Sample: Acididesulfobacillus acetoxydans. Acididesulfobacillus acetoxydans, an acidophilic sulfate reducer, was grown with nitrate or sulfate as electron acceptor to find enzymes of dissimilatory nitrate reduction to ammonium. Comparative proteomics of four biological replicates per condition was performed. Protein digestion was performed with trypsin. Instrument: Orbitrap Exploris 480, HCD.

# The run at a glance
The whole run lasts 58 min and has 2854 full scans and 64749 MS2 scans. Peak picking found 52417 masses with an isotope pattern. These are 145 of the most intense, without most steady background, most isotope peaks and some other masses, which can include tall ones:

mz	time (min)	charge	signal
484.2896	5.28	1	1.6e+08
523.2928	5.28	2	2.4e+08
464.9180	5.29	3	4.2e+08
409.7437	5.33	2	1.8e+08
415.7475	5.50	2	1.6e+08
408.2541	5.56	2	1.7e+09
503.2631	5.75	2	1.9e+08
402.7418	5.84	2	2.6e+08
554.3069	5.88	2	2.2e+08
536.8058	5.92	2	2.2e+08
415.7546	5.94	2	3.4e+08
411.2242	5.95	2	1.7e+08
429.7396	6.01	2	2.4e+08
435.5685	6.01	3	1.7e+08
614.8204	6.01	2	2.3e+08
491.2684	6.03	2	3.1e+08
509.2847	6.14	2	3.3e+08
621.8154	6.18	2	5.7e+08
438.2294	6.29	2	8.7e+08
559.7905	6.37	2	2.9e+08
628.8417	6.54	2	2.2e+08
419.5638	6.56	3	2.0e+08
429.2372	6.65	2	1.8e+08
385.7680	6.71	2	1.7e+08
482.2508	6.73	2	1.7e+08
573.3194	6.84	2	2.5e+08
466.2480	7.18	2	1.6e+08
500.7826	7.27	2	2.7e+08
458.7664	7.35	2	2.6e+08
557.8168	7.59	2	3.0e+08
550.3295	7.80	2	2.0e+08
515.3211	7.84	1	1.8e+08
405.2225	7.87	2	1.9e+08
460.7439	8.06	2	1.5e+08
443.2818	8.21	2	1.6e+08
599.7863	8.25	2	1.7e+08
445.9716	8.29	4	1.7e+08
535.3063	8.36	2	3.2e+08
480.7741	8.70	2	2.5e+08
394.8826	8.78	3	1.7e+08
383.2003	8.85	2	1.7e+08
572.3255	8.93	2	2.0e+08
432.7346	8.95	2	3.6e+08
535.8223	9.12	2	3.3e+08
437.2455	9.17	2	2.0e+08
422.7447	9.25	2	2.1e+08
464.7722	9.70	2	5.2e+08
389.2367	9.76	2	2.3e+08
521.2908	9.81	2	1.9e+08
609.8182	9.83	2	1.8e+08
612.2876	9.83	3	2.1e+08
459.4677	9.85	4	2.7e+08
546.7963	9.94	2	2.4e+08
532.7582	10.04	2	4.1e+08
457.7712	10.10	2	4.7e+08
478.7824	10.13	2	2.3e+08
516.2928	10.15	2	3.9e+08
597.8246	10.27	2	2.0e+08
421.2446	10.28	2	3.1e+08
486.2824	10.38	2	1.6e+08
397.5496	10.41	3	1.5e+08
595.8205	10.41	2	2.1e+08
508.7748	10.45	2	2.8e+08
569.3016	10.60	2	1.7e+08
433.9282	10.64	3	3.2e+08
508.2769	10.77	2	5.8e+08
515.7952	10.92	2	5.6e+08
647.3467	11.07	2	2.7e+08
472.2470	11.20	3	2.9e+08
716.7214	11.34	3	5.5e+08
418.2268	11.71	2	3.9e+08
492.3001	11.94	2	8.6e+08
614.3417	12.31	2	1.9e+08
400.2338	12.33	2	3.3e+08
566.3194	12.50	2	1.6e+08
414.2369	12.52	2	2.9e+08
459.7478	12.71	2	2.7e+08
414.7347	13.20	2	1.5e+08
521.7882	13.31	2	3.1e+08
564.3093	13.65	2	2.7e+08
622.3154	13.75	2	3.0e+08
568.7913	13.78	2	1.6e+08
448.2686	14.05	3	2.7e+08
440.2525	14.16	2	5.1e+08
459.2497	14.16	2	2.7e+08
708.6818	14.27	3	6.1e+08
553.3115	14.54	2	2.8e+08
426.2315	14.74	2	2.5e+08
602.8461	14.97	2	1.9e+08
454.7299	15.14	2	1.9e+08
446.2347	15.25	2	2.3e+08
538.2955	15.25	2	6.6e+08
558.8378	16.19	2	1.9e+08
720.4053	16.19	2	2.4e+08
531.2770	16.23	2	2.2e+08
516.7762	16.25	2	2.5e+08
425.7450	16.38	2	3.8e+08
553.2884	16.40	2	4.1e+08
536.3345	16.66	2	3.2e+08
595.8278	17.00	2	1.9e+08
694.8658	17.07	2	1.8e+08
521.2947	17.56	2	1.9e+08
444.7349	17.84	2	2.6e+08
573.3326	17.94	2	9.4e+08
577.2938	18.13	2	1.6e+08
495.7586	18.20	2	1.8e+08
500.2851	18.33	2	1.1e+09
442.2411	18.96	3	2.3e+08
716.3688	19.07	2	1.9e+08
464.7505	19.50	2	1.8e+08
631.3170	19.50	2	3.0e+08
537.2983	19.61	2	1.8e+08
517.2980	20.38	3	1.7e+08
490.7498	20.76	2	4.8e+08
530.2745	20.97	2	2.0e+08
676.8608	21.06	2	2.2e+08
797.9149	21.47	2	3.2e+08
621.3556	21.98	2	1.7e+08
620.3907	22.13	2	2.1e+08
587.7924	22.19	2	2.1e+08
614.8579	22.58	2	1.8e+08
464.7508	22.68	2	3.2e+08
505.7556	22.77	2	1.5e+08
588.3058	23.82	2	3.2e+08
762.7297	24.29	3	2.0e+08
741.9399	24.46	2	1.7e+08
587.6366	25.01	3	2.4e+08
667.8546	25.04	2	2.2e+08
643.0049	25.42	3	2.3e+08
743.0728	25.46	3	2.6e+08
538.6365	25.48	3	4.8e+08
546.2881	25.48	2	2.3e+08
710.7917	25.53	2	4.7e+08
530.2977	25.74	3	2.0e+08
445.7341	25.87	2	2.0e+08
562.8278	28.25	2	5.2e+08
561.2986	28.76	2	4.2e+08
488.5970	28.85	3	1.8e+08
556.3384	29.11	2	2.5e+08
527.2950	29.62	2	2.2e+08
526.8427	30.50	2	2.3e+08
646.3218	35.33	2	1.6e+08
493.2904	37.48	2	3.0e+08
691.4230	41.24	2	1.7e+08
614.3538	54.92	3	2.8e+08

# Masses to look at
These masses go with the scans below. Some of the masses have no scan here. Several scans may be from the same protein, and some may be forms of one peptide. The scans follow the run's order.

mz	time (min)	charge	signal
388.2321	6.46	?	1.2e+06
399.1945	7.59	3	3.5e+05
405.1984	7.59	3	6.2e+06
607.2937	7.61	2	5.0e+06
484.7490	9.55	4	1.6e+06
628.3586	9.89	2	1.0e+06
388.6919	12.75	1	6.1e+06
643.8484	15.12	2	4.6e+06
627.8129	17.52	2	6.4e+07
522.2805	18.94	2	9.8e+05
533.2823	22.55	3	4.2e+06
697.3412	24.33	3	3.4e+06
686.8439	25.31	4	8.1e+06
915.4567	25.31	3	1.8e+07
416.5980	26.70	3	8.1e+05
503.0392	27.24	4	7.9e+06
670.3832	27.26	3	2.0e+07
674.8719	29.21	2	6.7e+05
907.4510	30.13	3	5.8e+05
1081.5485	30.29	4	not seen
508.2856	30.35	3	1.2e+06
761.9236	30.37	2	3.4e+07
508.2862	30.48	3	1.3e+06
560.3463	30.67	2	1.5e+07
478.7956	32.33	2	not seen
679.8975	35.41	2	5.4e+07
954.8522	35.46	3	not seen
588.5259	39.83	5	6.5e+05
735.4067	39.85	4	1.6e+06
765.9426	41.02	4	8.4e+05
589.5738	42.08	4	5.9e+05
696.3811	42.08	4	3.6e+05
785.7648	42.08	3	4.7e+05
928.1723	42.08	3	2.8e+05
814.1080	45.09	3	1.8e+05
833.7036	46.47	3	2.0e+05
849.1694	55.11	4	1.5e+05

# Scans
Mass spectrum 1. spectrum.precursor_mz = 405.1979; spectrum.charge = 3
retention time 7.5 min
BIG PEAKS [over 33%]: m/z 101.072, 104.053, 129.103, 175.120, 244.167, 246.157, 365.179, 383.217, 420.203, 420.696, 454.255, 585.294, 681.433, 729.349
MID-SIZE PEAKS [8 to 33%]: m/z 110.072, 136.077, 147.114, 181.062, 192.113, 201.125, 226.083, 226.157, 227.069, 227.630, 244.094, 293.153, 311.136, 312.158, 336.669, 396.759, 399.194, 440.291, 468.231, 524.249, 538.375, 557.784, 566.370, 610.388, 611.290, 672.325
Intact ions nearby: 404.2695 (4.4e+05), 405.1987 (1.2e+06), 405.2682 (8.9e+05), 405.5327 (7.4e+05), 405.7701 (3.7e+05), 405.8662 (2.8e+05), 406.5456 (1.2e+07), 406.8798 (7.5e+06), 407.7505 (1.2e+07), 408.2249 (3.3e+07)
Candidate: QDIQGSMAHAR
Confidence: high
Explained peaks:
101.072 a(1)
104.053 Imm-M
110.072 Imm-H
175.120 y(1)
192.113 y(3)²⁺
226.083 b(2)-H2O
227.069 b(2)-NH3
227.630 y(4)²⁺
244.094 b(2)
246.157 y(2)
293.153 y(5)²⁺
336.669 y(6)²⁺
365.179 y(7)²⁺
383.217 y(3)
399.194 precursor-H2O³⁺
420.203 y(8)-H2O²⁺
420.696 y(8)-NH3²⁺
454.255 y(4)
524.249 b(5)-H2O
585.294 y(5)
672.325 y(6)
729.349 y(7)

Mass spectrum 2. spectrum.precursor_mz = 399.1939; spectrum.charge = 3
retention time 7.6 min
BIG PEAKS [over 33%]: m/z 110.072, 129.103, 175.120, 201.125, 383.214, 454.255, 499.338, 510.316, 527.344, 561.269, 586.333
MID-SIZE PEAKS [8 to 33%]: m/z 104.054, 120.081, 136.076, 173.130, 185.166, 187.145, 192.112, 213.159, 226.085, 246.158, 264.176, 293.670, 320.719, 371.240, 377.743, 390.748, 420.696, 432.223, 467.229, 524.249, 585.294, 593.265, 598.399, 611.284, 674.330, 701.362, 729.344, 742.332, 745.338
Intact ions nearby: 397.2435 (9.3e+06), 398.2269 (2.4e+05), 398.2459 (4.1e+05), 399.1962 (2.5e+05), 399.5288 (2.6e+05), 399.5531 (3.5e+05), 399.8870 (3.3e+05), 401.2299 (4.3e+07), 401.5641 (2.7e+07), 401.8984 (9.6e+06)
Against scan 1, this peptide measures about 18.01 Da lighter. Recurring here: scan 1's y(1), y(2), y(3), y(3)²⁺, y(4), y(5) and y(7). Shifted by that mass: that scan's b(2) to 226.085.
Candidate: QD(-18.01)IQGSMAHAR
Confidence: medium
Also possible: QDIQGS(-18.01)MAHAR (very low)
Explained peaks (first sequence):
104.054 Imm-M
110.072 Imm-H
175.120 y(1)
192.112 y(3)²⁺
226.085 b(2)
246.158 y(2)
383.214 y(3)
420.696 y(8)-NH3²⁺
454.255 y(4)
467.229 b(4)
524.249 b(5)
585.294 y(5)
593.265 b(6)-H2O
611.284 b(6)
729.344 y(7)
742.332 b(7)

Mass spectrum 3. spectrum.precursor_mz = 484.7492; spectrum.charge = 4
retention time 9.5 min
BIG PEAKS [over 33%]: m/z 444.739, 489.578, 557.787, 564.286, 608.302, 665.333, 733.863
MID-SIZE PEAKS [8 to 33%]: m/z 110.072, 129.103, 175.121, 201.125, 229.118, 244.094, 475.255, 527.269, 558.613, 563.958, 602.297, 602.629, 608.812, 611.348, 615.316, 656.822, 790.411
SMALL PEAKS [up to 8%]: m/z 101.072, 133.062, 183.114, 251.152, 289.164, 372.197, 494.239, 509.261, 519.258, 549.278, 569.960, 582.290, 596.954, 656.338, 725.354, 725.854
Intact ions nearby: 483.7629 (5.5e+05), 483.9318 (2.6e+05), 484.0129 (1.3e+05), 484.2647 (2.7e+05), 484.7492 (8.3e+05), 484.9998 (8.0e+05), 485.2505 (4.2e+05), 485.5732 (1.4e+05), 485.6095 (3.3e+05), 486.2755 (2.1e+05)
Candidate: LDQLHNTPENRVTEGGR
Confidence: high
Explained peaks:
101.072 Imm-Q
110.072 Imm-H
175.121 y(1)
201.125 a(2)
229.118 b(2)
244.094 internal DQ
251.152 internal LH
289.164 y(3)
372.197 y(10)³⁺
444.739 y(8)²⁺
489.578 y(13)³⁺
494.239 internal DQLH
509.261 y(9)²⁺
519.258 y(5)
527.269 y(14)³⁺
549.278 y(10)-NH3²⁺
557.787 y(10)²⁺
569.960 y(15)³⁺
656.822 y(12)-NH3²⁺
665.333 y(12)²⁺
725.354 y(13)-NH3²⁺
725.854 y(13)-NH3²⁺ iso1
733.863 y(13)²⁺
790.411 y(14)²⁺

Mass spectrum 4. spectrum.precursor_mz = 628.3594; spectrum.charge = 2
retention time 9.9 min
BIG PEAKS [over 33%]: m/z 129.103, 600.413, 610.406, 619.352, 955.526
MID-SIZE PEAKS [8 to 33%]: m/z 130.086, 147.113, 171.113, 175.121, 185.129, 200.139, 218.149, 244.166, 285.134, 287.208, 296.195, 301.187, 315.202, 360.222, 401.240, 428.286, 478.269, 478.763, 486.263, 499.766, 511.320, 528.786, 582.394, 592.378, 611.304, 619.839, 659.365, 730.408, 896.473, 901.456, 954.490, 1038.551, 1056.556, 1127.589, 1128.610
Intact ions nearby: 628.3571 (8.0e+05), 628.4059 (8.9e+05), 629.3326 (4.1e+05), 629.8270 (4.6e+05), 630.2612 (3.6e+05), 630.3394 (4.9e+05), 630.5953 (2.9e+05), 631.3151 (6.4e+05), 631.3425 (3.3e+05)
Candidate: KATPQAALDAAAK
Confidence: high
Explained peaks:
129.103 y(1)-H2O
130.086 y(1)-NH3
147.113 y(1)
185.129 internal AL
200.139 b(2)
218.149 y(2)
301.187 b(3)
360.222 y(4)
478.269 y(10)²⁺
528.786 y(11)²⁺
619.352 precursor-H2O²⁺
619.839 precursor-NH3²⁺
659.365 y(7)
730.408 y(8)
896.473 b(9)
955.526 y(10)
1038.551 b(11)
1056.556 y(11)
1127.589 y(12)

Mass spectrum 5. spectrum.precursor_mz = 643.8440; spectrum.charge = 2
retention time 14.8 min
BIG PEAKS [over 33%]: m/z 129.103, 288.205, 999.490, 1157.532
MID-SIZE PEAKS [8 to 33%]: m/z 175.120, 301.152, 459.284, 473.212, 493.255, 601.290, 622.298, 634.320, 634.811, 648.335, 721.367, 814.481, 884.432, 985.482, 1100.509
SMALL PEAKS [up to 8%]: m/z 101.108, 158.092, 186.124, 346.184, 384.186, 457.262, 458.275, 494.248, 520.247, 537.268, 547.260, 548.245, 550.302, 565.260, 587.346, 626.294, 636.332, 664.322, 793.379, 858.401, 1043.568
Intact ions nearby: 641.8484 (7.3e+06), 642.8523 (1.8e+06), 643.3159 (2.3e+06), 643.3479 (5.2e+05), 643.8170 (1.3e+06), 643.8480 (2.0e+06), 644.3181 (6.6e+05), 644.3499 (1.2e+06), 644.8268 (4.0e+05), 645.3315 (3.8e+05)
Candidate: SRNDQVALDLR
Confidence: fairly high
Explained peaks:
158.092 y(1)-NH3
175.120 y(1)
288.205 y(2)
473.212 b(4)
814.481 y(7)
999.490 b(9)
Probably mixed in: KGDTYVEFGGGR (2+, m/z 643.32): b(2) 186.124, b(3) 301.152, y(4) 346.184, y(5) 493.255, y(6) 622.298, y(7) 721.367, b(7) 793.379, y(8) 884.432, y(9) 985.482, y(10) 1100.509, y(11) 1157.532

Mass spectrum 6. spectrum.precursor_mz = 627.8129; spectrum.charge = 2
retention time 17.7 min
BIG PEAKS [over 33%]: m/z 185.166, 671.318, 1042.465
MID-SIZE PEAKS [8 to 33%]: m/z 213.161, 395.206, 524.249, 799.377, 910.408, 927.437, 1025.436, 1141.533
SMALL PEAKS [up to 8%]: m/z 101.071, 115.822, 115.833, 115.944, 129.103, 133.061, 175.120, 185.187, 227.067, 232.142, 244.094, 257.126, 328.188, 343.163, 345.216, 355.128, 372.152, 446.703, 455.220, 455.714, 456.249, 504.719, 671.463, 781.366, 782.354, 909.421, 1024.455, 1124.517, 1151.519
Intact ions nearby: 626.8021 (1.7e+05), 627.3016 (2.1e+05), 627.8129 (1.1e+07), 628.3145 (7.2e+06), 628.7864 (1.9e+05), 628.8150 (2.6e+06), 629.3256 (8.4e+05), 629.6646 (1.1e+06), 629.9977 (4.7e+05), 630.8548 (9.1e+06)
Candidate: IVDQQFEYGR
Confidence: high
Explained peaks:
101.071 Imm-Q
175.120 y(1)
185.166 a(2)
213.161 b(2)
232.142 y(2)
244.094 internal DQ
257.126 internal QQ
328.188 b(3)
343.163 internal VDQ
372.152 internal DQQ
395.206 y(3)
455.220 y(7)-H2O²⁺
455.714 y(7)-NH3²⁺
456.249 b(4)
524.249 y(4)
671.318 y(5)
781.366 y(6)-H2O
782.354 y(6)-NH3
799.377 y(6)
909.421 y(7)-H2O
910.408 y(7)-NH3
927.437 y(7)
1024.455 y(8)-H2O
1025.436 y(8)-NH3
1042.465 y(8)
1141.533 y(9)

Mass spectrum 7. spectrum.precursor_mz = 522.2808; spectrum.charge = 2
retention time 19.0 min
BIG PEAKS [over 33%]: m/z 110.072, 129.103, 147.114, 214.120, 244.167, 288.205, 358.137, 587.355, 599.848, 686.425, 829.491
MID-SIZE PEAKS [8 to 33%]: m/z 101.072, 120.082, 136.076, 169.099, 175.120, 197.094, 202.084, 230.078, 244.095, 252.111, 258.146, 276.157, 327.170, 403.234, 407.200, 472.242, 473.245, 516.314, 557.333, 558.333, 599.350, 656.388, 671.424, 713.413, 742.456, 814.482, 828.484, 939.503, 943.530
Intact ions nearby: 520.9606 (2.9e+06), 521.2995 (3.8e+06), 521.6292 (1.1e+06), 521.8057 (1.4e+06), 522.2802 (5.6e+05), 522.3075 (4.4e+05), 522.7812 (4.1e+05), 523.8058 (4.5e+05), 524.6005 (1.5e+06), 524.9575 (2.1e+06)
Against scan 5, this peptide measures about 243.13 Da lighter. The peaks in common include scan 5's y(1), y(2) and y(7).
Candidate: NDQVALDLR
Confidence: high
Explained peaks:
101.072 Imm-Q
175.120 y(1)
202.084 a(2)
230.078 b(2)
288.205 y(2)
358.137 b(3)
403.234 y(3)
516.314 y(4)
587.355 y(5)
686.425 y(6)
814.482 y(7)

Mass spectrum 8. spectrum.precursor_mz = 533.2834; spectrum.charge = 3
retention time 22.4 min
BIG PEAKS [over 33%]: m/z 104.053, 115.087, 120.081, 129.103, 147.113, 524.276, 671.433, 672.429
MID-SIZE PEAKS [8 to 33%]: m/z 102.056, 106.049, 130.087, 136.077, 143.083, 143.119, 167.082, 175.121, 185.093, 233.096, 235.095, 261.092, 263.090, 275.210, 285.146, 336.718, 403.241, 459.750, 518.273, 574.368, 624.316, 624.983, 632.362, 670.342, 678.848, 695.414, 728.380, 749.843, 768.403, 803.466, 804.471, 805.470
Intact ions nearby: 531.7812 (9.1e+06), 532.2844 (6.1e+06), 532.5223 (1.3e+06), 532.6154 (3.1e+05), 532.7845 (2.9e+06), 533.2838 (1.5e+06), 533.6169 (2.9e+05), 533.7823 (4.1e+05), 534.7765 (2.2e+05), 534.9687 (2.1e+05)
Candidate: AAVNEQTYKDFLAK
Confidence: low
Explained peaks:
102.056 Imm-E
115.087 a(2)
120.081 Imm-F
129.103 y(1)-H2O
130.087 y(1)-NH3
136.077 Imm-Y
143.083 b(2)
147.113 y(1)
670.342 y(11)-NH3²⁺
678.848 y(11)²⁺
728.380 y(12)²⁺

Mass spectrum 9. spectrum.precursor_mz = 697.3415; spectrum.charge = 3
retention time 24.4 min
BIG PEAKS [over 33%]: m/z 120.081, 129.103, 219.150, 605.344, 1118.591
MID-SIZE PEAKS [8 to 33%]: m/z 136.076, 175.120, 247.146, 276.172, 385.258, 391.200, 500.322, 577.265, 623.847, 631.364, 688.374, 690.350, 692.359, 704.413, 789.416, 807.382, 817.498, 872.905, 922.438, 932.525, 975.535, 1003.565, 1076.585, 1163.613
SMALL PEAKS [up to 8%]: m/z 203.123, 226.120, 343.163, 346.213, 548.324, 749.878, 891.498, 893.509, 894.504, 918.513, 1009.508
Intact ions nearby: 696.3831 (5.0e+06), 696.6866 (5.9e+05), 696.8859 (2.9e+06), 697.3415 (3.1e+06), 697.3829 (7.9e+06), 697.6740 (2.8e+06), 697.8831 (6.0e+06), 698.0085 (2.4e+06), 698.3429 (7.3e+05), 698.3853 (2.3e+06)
Candidate: FVVMDDGYSTGSSIMPQKK
Confidence: high
Explained peaks:
120.081 Imm-F
129.103 y(1)-H2O
136.076 Imm-Y
219.150 a(2)
247.146 b(2)
346.213 b(3)
500.322 y(4)
631.364 y(5)
692.359 y(13)²⁺
807.382 y(15)²⁺
872.905 y(16)²⁺
918.513 y(8)
922.438 y(17)²⁺
975.535 y(9)
1076.585 y(10)
1163.613 y(11)
Probably mixed in: FKDADLVGYPLR (2+, m/z 697.38): y(1) 175.120, b(2) 276.172, y(3) 385.258, b(3) 391.200, y(4) 548.324, b(5) 577.265, y(5) 605.344, b(6) 690.350, y(6) 704.413, b(7) 789.416, y(7) 817.498, y(8) 932.525, y(9) 1003.565, b(9) 1009.508, y(10) 1118.591

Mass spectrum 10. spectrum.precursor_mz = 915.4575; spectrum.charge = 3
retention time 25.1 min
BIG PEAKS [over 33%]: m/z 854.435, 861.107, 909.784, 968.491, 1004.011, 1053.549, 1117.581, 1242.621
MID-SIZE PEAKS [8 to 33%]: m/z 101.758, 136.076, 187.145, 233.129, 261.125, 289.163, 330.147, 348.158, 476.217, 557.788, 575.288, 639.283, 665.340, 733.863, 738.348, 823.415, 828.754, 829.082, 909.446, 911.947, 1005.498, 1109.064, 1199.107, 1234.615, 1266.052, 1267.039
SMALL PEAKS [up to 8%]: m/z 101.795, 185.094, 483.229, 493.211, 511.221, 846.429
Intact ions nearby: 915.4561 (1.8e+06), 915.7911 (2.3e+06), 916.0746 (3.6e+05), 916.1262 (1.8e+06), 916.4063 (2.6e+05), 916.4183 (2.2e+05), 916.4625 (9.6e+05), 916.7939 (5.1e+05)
Relative to scan 3, the neutral mass is about 808.38 Da heavier. Shared peaks include that scan's y(3), y(10)²⁺, y(12)²⁺ and y(13)²⁺.
Candidate: YPSYQVALDQLHNTPENRVTEGGR
Confidence: high
Explained peaks:
136.076 Imm-Y
185.094 internal PS
233.129 a(2)
261.125 b(2)
289.163 y(3)
330.147 b(3)-H2O
348.158 b(3)
476.217 internal PSYQ
483.229 a(4)
493.211 b(4)-H2O
511.221 b(4)
557.788 y(10)²⁺
575.288 internal PSYQV
639.283 b(5)
665.340 y(12)²⁺
733.863 y(13)²⁺
738.348 b(6)
828.754 y(22)³⁺
829.082 y(22)³⁺ iso1
854.435 y(15)²⁺
861.107 y(23)³⁺
909.446 precursor-H2O³⁺
909.784 precursor-NH3³⁺
911.947 y(16)²⁺
968.491 y(17)²⁺
1004.011 y(18)²⁺
1053.549 y(19)²⁺
1109.064 y(20)-NH3²⁺
1117.581 y(20)²⁺
1199.107 y(21)²⁺
1242.621 y(22)²⁺

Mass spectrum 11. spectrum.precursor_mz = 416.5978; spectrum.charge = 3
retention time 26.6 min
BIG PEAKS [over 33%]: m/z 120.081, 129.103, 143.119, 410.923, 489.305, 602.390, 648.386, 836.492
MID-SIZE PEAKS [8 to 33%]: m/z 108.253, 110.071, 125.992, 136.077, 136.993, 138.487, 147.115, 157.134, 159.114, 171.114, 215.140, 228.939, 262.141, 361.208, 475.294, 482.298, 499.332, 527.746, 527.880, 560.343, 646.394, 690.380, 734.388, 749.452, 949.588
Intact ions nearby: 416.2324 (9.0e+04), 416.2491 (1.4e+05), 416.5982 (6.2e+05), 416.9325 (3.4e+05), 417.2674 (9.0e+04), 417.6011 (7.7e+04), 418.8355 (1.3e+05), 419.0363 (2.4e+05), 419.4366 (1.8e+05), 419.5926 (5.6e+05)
Candidate: KGILSFLKVDK
Confidence: high
Explained peaks:
120.081 Imm-F
129.103 y(1)-H2O
143.119 internal GI-CO
147.115 y(1)
171.114 internal GI
262.141 y(2)
361.208 y(3)
410.923 precursor-NH3³⁺
475.294 y(8)²⁺
482.298 b(5)-NH3
489.305 y(4)
499.332 b(5)
560.343 y(10)²⁺
602.390 y(5)
646.394 b(6)
749.452 y(6)
836.492 y(7)
949.588 y(8)

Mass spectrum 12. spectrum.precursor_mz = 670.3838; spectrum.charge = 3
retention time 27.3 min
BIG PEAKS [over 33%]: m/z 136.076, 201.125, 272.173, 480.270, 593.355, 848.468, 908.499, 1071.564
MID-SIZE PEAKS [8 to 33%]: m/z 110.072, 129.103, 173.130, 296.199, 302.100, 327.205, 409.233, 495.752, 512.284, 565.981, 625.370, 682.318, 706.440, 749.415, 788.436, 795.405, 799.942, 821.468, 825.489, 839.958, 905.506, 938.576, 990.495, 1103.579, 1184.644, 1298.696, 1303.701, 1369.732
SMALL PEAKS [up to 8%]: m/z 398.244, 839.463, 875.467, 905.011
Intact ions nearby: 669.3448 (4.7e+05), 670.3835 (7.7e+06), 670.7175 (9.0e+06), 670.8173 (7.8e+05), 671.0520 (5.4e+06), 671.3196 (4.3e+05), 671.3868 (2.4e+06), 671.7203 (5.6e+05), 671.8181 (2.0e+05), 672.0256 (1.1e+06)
Candidate: LSIPTKANLYSDLIAHPR
Confidence: high
Explained peaks:
110.072 Imm-H
136.076 Imm-Y
173.130 a(2)
201.125 b(2)
272.173 y(2)
296.199 b(3)-H2O
327.205 internal PTK
398.244 internal PTKA
409.233 y(3)
480.270 y(4)
512.284 internal PTKAN
565.981 y(15)³⁺
593.355 y(5)
625.370 internal PTKANL
706.440 y(6)
749.415 y(13)²⁺
799.942 y(14)²⁺
821.468 y(7)
825.489 b(8)
839.463 y(15)-H2O²⁺
839.958 y(15)-NH3²⁺
848.468 y(15)²⁺
905.011 y(16)²⁺
905.506 y(16)²⁺ iso1
908.499 y(8)
938.576 b(9)
1071.564 y(9)
1184.644 y(10)
1298.696 y(11)
1303.701 b(12)
1369.732 y(12)

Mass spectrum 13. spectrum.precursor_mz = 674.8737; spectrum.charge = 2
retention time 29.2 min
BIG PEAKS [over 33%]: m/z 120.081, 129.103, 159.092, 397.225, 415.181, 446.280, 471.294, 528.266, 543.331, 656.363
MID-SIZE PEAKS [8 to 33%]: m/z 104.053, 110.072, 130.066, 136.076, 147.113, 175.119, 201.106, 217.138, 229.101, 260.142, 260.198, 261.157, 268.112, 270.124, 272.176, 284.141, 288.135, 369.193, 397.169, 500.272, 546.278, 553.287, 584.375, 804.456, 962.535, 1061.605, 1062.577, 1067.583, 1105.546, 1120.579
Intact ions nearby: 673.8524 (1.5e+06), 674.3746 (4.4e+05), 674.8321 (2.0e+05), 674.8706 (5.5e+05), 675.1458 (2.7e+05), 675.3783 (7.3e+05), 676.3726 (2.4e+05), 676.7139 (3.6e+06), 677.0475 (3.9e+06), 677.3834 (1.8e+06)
Candidate: WTVGTGYLPINK
Confidence: high
Explained peaks:
129.103 y(1)-H2O
136.076 Imm-Y
147.113 y(1)
159.092 Imm-W
260.142 a(2)
261.157 y(2)
270.124 b(2)-H2O
288.135 b(2)
369.193 b(3)-H2O
471.294 y(4)
584.375 y(5)
962.535 y(9)
1061.605 y(10)

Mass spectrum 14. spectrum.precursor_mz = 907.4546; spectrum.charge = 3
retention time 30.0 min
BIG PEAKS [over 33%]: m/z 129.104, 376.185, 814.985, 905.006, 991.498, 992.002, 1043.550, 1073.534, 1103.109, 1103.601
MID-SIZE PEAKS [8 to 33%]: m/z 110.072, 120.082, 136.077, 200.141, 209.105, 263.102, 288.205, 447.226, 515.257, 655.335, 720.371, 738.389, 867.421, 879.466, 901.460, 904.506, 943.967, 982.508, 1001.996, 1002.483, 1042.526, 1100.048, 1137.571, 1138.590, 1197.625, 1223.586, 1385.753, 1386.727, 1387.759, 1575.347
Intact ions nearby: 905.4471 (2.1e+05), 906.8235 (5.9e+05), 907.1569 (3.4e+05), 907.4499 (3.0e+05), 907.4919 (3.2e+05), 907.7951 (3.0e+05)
Candidate: DFLAKYPSYQ(+0.98)VALDQLHNTPENR
Confidence: fairly high
Explained peaks:
110.072 Imm-H
120.082 Imm-F
136.077 Imm-Y
263.102 b(2)
376.185 b(3)
447.226 b(4)
515.257 y(4)
720.371 b(6)-H2O
738.389 b(6)
867.421 y(7)
901.460 precursor-H2O³⁺
992.002 y(17)²⁺
1073.534 y(18)²⁺
1137.571 y(19)²⁺
1223.586 y(10)

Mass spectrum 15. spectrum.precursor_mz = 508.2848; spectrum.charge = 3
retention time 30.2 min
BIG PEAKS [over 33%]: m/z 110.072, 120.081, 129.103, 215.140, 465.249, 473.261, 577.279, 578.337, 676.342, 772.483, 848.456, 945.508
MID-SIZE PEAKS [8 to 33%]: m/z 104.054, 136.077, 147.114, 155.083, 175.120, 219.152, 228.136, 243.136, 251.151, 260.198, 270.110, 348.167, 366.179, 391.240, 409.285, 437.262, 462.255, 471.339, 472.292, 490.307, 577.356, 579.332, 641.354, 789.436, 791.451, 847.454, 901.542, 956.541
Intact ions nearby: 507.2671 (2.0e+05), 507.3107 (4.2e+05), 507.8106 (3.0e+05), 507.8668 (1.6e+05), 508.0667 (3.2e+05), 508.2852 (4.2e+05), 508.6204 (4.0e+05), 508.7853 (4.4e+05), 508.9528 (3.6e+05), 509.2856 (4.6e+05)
Candidate: HLDVLPGDVSVMLK
Confidence: high
Explained peaks:
104.054 Imm-M
110.072 Imm-H
129.103 y(1)-H2O
147.114 y(1)
155.083 internal PG
251.151 b(2)
260.198 y(2)
270.110 internal PGD
348.167 b(3)-H2O
366.179 b(3)
391.240 y(3)
465.249 b(4)
473.261 y(9)²⁺
490.307 y(4)
578.337 b(5)
579.332 y(11)²⁺
848.456 y(8)
945.508 y(9)
Probably mixed in: GGLLVDVGMR (2+, m/z 508.78): y(1) 175.120, b(3) 228.136, y(4) 462.255, y(5) 577.279, y(7) 789.436

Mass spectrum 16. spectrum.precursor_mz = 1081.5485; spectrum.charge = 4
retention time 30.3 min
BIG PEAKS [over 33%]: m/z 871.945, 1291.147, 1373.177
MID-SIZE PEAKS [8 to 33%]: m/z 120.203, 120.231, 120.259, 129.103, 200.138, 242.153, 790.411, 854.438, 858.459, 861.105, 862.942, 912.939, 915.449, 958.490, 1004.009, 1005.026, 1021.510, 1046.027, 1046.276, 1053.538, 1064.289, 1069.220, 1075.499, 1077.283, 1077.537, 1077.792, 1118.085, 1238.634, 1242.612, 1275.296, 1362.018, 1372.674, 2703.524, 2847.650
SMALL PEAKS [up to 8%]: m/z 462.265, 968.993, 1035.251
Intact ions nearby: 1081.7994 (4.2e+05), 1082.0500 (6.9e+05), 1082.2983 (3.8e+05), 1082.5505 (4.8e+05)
Compared with scan 10, this peptide measures about 1578.81 Da heavier. The peaks in common include scan 10's y(15)²⁺, y(18)²⁺, y(19)²⁺, y(22)²⁺ and y(23)³⁺.
Candidate: AAVNEQTYKDFLAKYPSYQVALDQLHNTPENRVTEGGR
Confidence: low
Explained peaks:
200.138 internal AK
242.153 b(3)
790.411 b(14)²⁺
854.438 y(15)²⁺
861.105 y(23)³⁺
862.942 b(15)-H2O²⁺
871.945 b(15)²⁺
915.449 b(24)³⁺
1004.009 y(18)²⁺
1046.027 y(36)⁴⁺
1046.276 y(36)⁴⁺ iso1
1053.538 y(19)²⁺
1077.283 precursor-NH3⁴⁺
1077.537 precursor-NH3⁴⁺ iso1
1077.792 precursor-NH3⁴⁺ iso2
1242.612 y(22)²⁺
1291.147 y(23)²⁺
1372.674 b(24)²⁺
1373.177 b(24)²⁺ iso1

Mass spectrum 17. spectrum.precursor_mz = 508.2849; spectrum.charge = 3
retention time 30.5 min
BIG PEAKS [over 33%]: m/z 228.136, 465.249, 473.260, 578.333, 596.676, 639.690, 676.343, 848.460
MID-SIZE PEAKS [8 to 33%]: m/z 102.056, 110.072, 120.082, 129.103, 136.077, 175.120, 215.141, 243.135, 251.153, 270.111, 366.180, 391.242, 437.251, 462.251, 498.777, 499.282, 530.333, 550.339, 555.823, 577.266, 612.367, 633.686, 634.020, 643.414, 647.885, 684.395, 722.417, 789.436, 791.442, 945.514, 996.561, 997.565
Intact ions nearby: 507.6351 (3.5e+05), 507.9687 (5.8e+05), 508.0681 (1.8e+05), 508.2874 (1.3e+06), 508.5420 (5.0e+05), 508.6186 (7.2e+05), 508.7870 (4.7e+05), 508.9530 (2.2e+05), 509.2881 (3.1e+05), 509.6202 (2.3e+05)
The same precursor as scan 15 and at about the same time. Recurring here: that scan's b(2), b(3), b(4), b(5), y(3), y(8), y(9) and y(9)²⁺.
Candidate: HLDVLPGDVSVMLK
Confidence: high
Explained peaks:
110.072 Imm-H
129.103 y(1)-H2O
251.153 b(2)
270.111 internal PGD
366.180 b(3)
391.242 y(3)
437.251 a(4)
465.249 b(4)
473.260 y(9)²⁺
550.339 a(5)
578.333 b(5)
684.395 y(13)-H2O²⁺
791.442 y(7)
848.460 y(8)
945.514 y(9)

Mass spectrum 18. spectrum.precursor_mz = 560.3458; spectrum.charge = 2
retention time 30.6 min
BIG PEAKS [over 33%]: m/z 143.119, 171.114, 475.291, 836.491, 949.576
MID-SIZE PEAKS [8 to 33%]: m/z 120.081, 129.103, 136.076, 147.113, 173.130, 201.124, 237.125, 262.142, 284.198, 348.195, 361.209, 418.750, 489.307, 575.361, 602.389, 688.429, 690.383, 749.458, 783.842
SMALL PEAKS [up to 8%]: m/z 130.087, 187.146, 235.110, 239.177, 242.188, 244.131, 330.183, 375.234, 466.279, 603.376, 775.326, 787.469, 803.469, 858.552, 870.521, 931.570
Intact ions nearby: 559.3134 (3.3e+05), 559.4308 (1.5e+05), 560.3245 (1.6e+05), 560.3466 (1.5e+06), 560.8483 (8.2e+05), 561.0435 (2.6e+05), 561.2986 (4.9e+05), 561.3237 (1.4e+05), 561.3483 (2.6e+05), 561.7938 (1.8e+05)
Against scan 11, the neutral mass is about 128.09 Da lighter. The peaks in common include scan 11's y(2), y(3), y(4), y(5), y(6), y(7), y(8) and y(8)²⁺.
Candidate: GILSFLKVDK
Confidence: high
Explained peaks:
120.081 Imm-F
129.103 y(1)-H2O
130.087 y(1)-NH3
143.119 a(2)
147.113 y(1)
171.114 b(2)
173.130 internal LS-CO
201.124 internal LS
235.110 internal SF
242.188 internal LK
244.131 y(2)-H2O
262.142 y(2)
284.198 b(3)
330.183 internal LSF-H2O
348.195 internal LSF
361.209 y(3)
375.234 y(6)²⁺
418.750 y(7)²⁺
475.291 y(8)²⁺
489.307 y(4)
602.389 y(5)
749.458 y(6)
836.491 y(7)
858.552 b(8)
931.570 y(8)-H2O
949.576 y(8)

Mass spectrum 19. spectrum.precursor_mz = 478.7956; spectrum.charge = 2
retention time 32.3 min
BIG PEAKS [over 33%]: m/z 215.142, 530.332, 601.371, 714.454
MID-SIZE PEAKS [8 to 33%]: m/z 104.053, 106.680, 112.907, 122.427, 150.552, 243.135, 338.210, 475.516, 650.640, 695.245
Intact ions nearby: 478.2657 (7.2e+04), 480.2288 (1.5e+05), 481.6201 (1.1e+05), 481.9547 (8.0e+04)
Candidate: EILAELLR
Confidence: fairly high
Explained peaks:
215.142 a(2)
243.135 b(2)
338.210 b(3)-H2O
530.332 y(4)
601.371 y(5)
714.454 y(6)

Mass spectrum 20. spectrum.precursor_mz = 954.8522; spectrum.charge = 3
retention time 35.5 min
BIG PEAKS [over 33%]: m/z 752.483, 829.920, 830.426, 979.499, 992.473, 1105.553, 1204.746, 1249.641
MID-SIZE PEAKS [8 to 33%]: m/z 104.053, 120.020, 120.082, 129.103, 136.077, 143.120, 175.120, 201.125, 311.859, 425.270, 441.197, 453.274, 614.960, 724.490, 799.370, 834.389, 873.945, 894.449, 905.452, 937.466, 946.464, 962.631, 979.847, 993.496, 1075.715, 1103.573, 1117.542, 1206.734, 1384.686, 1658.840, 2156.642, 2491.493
Candidate: RIAAAGLVPIIEPEVDILSADKAESER
Confidence: fairly high
Explained peaks:
175.120 y(1)
201.125 internal LS
425.270 b(9)²⁺
453.274 internal PIIE
724.490 a(8)
752.483 b(8)
829.920 y(15)²⁺
830.426 y(15)²⁺ iso1
834.389 y(7)
894.449 y(16)²⁺
905.452 y(8)
962.631 b(10)
992.473 y(9)
1075.715 b(11)
1105.553 y(10)
1204.746 b(12)
1658.840 y(15)

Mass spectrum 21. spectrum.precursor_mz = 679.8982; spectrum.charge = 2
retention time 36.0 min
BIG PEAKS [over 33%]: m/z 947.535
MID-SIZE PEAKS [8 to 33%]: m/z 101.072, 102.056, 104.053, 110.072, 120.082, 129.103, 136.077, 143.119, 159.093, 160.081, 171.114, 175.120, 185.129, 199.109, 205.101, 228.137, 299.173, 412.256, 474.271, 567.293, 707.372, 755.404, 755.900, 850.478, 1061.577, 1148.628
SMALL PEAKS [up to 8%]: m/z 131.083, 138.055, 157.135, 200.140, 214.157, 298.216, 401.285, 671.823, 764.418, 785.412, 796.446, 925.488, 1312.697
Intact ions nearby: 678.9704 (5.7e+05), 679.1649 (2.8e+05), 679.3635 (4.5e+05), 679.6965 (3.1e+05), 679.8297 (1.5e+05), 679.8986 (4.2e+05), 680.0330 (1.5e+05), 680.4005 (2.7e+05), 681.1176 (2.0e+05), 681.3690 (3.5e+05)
Candidate: LALNPGLIASFSR
Confidence: high
Explained peaks:
120.082 Imm-F
143.119 internal GL-CO
157.135 a(2)
171.114 internal GL
175.120 y(1)
185.129 b(2)
200.140 internal LN-CO
228.137 internal LN
298.216 b(3)
299.173 internal ALN
412.256 b(4)
474.271 y(9)²⁺
567.293 y(5)
850.478 y(8)
947.535 y(9)
1061.577 y(10)

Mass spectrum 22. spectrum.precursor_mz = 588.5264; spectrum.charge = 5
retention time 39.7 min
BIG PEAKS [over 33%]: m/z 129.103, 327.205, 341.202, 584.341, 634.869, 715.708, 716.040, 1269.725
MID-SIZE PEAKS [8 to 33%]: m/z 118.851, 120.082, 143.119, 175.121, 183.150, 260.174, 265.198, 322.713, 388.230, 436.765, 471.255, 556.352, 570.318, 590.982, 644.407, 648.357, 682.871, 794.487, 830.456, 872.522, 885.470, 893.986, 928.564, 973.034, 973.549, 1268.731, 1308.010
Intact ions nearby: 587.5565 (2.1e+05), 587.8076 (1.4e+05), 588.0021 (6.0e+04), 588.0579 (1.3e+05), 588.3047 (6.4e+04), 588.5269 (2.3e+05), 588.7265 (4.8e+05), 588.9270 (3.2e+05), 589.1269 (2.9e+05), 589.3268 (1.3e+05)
Candidate: VDKGLAPLSDGVQMMKPIADLDDLLKR
Confidence: fairly high
Explained peaks:
175.121 y(1)
265.198 y(4)²⁺
322.713 y(5)²⁺
341.202 b(7)²⁺
436.765 y(7)²⁺
556.352 a(6)
584.341 b(6)
634.869 y(11)²⁺
644.407 y(5)
648.357 y(17)³⁺
715.708 y(19)³⁺
716.040 y(19)³⁺ iso1
794.487 b(8)
872.522 y(7)
885.470 y(15)-NH3²⁺
893.986 y(15)²⁺
1268.731 y(11)
1269.725 y(11) iso1

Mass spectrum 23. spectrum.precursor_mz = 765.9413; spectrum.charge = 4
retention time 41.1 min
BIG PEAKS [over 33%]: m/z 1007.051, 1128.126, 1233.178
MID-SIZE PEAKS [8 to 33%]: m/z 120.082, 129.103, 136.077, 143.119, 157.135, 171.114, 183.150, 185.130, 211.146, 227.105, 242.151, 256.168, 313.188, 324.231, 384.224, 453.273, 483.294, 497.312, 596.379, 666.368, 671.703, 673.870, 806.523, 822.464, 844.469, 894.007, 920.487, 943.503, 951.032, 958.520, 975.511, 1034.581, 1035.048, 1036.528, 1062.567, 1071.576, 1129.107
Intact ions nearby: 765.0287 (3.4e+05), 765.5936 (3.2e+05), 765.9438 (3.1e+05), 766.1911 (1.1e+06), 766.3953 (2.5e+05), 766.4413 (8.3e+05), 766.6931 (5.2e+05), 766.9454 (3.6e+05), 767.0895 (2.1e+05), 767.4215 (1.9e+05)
Candidate: IAAAGLVPIIEPEVDILSADKAESERLLK
Confidence: fairly high
Explained peaks:
129.103 y(1)-H2O
143.119 internal GL-CO
157.135 a(2)
171.114 internal GL
183.150 internal PI-CO
185.130 b(2)
211.146 internal PI
227.105 internal EP
242.151 internal AGL
256.168 b(3)
313.188 internal AAGL
324.231 internal PII
384.224 b(5)
453.273 internal PIIE
497.312 b(6)
596.379 b(7)
671.703 y(18)³⁺
673.870 y(12)²⁺
806.523 b(9)
822.464 y(22)³⁺
844.469 y(15)²⁺
894.007 y(16)²⁺
958.520 y(17)²⁺
1007.051 y(18)²⁺
1062.567 y(19)-H2O²⁺
1071.576 y(19)²⁺
1128.126 y(20)²⁺
1233.178 y(22)²⁺

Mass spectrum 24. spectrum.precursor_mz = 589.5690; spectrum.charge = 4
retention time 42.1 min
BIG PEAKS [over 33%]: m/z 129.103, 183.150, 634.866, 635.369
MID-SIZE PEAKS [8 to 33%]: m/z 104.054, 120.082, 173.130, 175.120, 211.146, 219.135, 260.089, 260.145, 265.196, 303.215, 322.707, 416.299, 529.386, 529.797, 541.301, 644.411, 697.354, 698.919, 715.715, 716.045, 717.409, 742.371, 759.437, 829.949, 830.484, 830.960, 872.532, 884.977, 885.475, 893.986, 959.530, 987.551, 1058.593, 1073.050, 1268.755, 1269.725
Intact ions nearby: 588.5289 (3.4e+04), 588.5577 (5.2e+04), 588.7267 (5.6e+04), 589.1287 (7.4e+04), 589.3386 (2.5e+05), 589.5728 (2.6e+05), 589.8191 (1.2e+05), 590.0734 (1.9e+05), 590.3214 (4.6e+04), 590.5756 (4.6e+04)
Against scan 22, the neutral mass is about 583.35 Da lighter. Recurring here: that scan's y(1), y(4)²⁺, y(5), y(5)²⁺, y(7), y(11)²⁺, y(15)²⁺ and y(19)³⁺.
Candidate: PLSDGVQMMKPIADLDDLLKR
Confidence: high
Explained peaks:
104.054 Imm-M
175.120 y(1)
183.150 a(2)
211.146 b(2)
260.089 internal SDG
260.145 internal MK
265.196 y(4)²⁺
303.215 y(2)
322.707 y(5)²⁺
416.299 y(3)
529.386 y(4)
529.797 y(9)²⁺
634.866 y(11)²⁺
635.369 y(11)²⁺ iso1
644.411 y(5)
697.354 b(7)
698.919 y(12)²⁺
715.715 y(19)³⁺
716.045 y(19)³⁺ iso1
742.371 b(14)²⁺
759.437 y(6)
829.949 y(14)²⁺
872.532 y(7)
884.977 y(15)-H2O²⁺
885.475 y(15)-NH3²⁺
893.986 y(15)²⁺
987.551 y(8)
1058.593 y(9)
1073.050 y(19)²⁺

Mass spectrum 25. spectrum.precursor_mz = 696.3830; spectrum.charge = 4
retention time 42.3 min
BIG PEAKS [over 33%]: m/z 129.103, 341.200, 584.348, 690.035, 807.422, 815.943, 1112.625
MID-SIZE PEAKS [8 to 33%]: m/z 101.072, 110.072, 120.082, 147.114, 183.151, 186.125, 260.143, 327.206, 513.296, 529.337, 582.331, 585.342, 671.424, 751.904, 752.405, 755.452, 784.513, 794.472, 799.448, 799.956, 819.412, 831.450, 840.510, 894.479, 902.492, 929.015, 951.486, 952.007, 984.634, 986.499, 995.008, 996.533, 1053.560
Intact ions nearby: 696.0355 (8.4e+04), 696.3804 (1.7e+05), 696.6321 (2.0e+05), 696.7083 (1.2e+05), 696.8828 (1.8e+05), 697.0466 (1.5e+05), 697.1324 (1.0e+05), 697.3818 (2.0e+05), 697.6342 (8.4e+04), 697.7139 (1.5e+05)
Compared with scan 22, this peptide measures about 156.09 Da lighter. Recurring here: that scan's b(6), b(7)²⁺ and b(8). Moved by the same mass, divided by the ion's charge: that scan's y(11) to 1112.625 (y(10) here), y(15)²⁺ to 815.943 (y(14)²⁺ here).
Candidate: VDKGLAPLSDGVQMMKPIADLDDLLK
Confidence: fairly high
Explained peaks:
101.072 Imm-Q
129.103 y(1)-H2O
147.114 y(1)
186.125 internal KG
260.143 internal MK
341.200 b(7)²⁺
513.296 b(5)
584.348 b(6)
751.904 y(13)²⁺
752.405 y(13)²⁺ iso1
794.472 b(8)
807.422 y(14)-NH3²⁺
815.943 y(14)²⁺
831.450 y(7)
902.492 y(8)
951.486 y(17)²⁺
986.499 y(18)-NH3²⁺
995.008 y(18)²⁺
996.533 b(10)
1053.560 b(11)
1112.625 y(10)

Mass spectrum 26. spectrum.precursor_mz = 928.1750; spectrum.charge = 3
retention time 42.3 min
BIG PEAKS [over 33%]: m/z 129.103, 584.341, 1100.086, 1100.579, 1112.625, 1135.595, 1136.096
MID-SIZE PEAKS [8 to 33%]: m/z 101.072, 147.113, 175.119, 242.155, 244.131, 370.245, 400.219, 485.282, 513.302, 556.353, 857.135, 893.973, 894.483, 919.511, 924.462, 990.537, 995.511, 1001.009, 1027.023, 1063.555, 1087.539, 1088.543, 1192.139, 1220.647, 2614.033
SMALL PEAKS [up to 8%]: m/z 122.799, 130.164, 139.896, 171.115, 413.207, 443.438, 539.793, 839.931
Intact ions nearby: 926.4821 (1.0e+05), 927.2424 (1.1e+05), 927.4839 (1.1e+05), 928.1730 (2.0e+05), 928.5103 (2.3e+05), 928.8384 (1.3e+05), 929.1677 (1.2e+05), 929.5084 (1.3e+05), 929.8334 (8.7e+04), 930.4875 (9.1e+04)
Same neutral mass as scan 25, in a different charge state and at about the same time. Recurring here: scan 25's b(5), b(6), y(1) and y(10).
Candidate: VDKGLAPLSDGVQMMKPIADLDDLLK
Confidence: fairly high
Explained peaks:
101.072 Imm-Q
129.103 y(1)-H2O
147.113 y(1)
370.245 internal KGLA
400.219 b(4)
413.207 internal PLSD
513.302 b(5)
584.341 b(6)
893.973 y(16)²⁺
1100.086 y(20)²⁺
1100.579 y(20)²⁺ iso1
1112.625 y(10)
1135.595 y(21)²⁺
1136.096 y(21)²⁺ iso1
1192.139 y(22)²⁺
1220.647 y(23)²⁺

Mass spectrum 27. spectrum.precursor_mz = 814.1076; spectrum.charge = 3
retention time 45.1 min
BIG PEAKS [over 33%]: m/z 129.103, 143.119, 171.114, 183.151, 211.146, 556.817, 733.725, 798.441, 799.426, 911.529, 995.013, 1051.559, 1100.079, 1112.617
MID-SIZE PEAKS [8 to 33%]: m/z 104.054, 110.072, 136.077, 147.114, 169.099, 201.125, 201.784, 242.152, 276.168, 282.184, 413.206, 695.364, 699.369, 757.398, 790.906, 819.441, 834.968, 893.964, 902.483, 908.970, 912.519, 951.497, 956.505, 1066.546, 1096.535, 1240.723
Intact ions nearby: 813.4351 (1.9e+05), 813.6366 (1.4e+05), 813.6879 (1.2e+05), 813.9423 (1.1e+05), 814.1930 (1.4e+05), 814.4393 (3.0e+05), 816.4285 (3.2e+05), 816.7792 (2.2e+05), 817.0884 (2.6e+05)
Compared with scan 25, this peptide measures about 342.20 Da lighter. Shared peaks include that scan's y(1), y(8), y(10), y(17)²⁺ and y(18)²⁺. Moved by the same mass: scan 25's b(6) to 242.152 (b(3) here).
Candidate: GLAPLSDGVQMMKPIADLDDLLK
Confidence: fairly high
Explained peaks:
104.054 Imm-M
129.103 y(1)-H2O
143.119 a(2)
147.114 y(1)
169.099 internal AP
171.114 b(2)
183.151 internal PL-CO
201.125 internal LS
211.146 internal PL
242.152 b(3)
282.184 internal LAP
413.206 internal PLSD
556.817 y(10)²⁺
733.725 y(20)³⁺
757.398 y(21)³⁺
893.964 y(16)²⁺
902.483 y(8)
951.497 y(17)²⁺
995.013 y(18)²⁺
1051.559 y(19)²⁺
1100.079 y(20)²⁺
1112.617 y(10)
1240.723 y(11)

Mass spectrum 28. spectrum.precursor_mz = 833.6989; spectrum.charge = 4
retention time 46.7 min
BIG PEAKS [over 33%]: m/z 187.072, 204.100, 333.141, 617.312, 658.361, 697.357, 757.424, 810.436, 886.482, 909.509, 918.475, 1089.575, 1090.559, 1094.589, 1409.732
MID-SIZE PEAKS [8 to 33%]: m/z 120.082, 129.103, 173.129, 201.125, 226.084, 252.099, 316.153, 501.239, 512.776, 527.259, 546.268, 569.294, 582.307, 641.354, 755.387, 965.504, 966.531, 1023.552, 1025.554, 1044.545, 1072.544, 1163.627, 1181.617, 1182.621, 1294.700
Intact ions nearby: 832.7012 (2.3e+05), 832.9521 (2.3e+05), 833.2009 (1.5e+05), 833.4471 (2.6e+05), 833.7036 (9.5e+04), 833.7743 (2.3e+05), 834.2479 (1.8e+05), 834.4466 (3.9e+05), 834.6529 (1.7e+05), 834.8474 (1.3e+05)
Candidate: no confident match

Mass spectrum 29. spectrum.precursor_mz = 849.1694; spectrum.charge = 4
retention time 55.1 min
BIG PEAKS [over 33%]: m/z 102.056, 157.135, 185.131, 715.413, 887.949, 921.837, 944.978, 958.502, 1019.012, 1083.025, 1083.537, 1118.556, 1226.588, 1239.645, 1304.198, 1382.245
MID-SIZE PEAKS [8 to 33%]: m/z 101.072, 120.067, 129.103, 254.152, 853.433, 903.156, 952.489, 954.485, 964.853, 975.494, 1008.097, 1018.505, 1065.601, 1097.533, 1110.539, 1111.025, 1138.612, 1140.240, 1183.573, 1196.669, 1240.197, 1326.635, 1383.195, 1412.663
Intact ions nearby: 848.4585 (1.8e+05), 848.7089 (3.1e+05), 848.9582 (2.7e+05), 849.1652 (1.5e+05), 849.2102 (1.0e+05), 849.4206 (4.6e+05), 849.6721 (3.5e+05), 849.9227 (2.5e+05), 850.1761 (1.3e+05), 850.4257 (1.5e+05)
Candidate: ALSEGLTAAQSEAEFNAVLSDSIQKIYQASIT and a calcium ion in place of two protons (+37.947 Da), position not fixed by the fragments
Confidence: low
Explained peaks:
101.072 Imm-Q
102.056 y(1)-H2O
120.067 y(1)
157.135 a(2)
185.131 b(2)
254.152 b(3)-H2O
887.949 y(16)²⁺
944.978 y(17)²⁺
1018.505 y(18)²⁺
1019.012 y(18)²⁺ iso1
1083.025 y(19)²⁺
1118.556 y(20)²⁺
1226.588 y(22)²⁺

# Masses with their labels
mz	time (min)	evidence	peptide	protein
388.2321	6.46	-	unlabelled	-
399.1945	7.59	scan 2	QD(-18.01)IQGSMAHAR (site uncertain)	argH
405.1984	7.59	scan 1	QDIQGSMAHAR	argH
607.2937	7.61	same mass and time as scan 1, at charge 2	QDIQGSMAHAR	argH
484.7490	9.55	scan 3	LDQLHNTPENRVTEGGR	Bacterial extracellular solute-binding protein (A0A8S0XVX2)
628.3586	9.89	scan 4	KATPQAALDAAAK	Bacterial extracellular solute-binding protein (A0A8S0XVX2)
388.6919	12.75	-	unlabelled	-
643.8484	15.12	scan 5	SRNDQVALDLR	argH
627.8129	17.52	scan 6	IVDQQFEYGR	fructose-bisphosphate aldolase (A0A8S0WYF7)
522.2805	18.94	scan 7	NDQVALDLR	argH
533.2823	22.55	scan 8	AAVNEQTYKDFLAK (uncertain)	Bacterial extracellular solute-binding protein (A0A8S0XVX2), if the peptide is right
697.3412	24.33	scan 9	FVVMDDGYSTGSSIMPQKK	argH
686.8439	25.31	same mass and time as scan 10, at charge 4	YPSYQVALDQLHNTPENRVTEGGR	Bacterial extracellular solute-binding protein (A0A8S0XVX2)
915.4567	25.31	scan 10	YPSYQVALDQLHNTPENRVTEGGR	Bacterial extracellular solute-binding protein (A0A8S0XVX2)
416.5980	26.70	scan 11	KGILSFLKVDK	fructose-bisphosphate aldolase (A0A8S0WYF7)
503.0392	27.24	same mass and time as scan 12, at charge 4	LSIPTKANLYSDLIAHPR	fructose-bisphosphate aldolase (A0A8S0WYF7)
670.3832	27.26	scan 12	LSIPTKANLYSDLIAHPR	fructose-bisphosphate aldolase (A0A8S0WYF7)
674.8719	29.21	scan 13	WTVGTGYLPINK	Bacterial extracellular solute-binding protein (A0A8S0XVX2)
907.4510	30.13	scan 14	DFLAKYPSYQ(+0.98)VALDQLHNTPENR	Bacterial extracellular solute-binding protein (A0A8S0XVX2)
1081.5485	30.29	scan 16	AAVNEQTYKDFLAKYPSYQVALDQLHNTPENRVTEGGR (uncertain)	Bacterial extracellular solute-binding protein (A0A8S0XVX2), if the peptide is right
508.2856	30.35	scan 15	HLDVLPGDVSVMLK	fructose-bisphosphate aldolase (A0A8S0WYF7)
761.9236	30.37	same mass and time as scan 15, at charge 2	HLDVLPGDVSVMLK	fructose-bisphosphate aldolase (A0A8S0WYF7)
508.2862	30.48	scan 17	HLDVLPGDVSVMLK	fructose-bisphosphate aldolase (A0A8S0WYF7)
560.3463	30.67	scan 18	GILSFLKVDK	fructose-bisphosphate aldolase (A0A8S0WYF7)
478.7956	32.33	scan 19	EILAELLR	argH
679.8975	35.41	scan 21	LALNPGLIASFSR	fructose-bisphosphate aldolase (A0A8S0WYF7)
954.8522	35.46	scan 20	RIAAAGLVPIIEPEVDILSADKAESER	fructose-bisphosphate aldolase (A0A8S0WYF7)
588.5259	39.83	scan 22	VDKGLAPLSDGVQMMKPIADLDDLLKR	fructose-bisphosphate aldolase (A0A8S0WYF7)
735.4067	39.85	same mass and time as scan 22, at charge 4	VDKGLAPLSDGVQMMKPIADLDDLLKR	fructose-bisphosphate aldolase (A0A8S0WYF7)
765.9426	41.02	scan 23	IAAAGLVPIIEPEVDILSADKAESERLLK	fructose-bisphosphate aldolase (A0A8S0WYF7)
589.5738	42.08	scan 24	PLSDGVQMMKPIADLDDLLKR	fructose-bisphosphate aldolase (A0A8S0WYF7)
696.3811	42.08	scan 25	VDKGLAPLSDGVQMMKPIADLDDLLK	fructose-bisphosphate aldolase (A0A8S0WYF7)
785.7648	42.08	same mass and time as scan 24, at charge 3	PLSDGVQMMKPIADLDDLLKR	fructose-bisphosphate aldolase (A0A8S0WYF7)
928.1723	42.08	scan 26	VDKGLAPLSDGVQMMKPIADLDDLLK	fructose-bisphosphate aldolase (A0A8S0WYF7)
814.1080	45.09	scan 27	GLAPLSDGVQMMKPIADLDDLLK	fructose-bisphosphate aldolase (A0A8S0WYF7)
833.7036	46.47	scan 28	unlabelled	-
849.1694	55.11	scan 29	ALSEGLTAAQSEAEFNAVLSDSIQKIYQASIT with a calcium ion in place of two protons (+37.947 Da); the site is not settled (only a guess)	fructose-bisphosphate aldolase (A0A8S0WYF7), if the peptide is right

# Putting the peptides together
- Scans 1, 2, 5, 7, 9 and 19: 5 peptides of Argininosuccinate lyase (argH, A0A8S0WM05). These scans cover residues 32-42, 107-117, 265-283 and 453-460 of its 460 residues.
- Scans 3, 4, 10, 13 and 14: 5 peptides of Bacterial extracellular solute-binding protein (DEACI_1310, A0A8S0XVX2). These scans cover residues 351-362, 372-400 and 422-434 of its 450 residues. Scans 8 and 16 may belong here too.
- Scans 6, 11, 12, 15, 17, 18, 20, 21, 22, 23, 24, 25, 26 and 27: 12 peptides of fructose-bisphosphate aldolase (DEACI_0562, A0A8S0WYF7). These scans cover residues 106-140, 166-205, 211-242 and 262-274 of its 306 residues. Scan 29 may belong here too.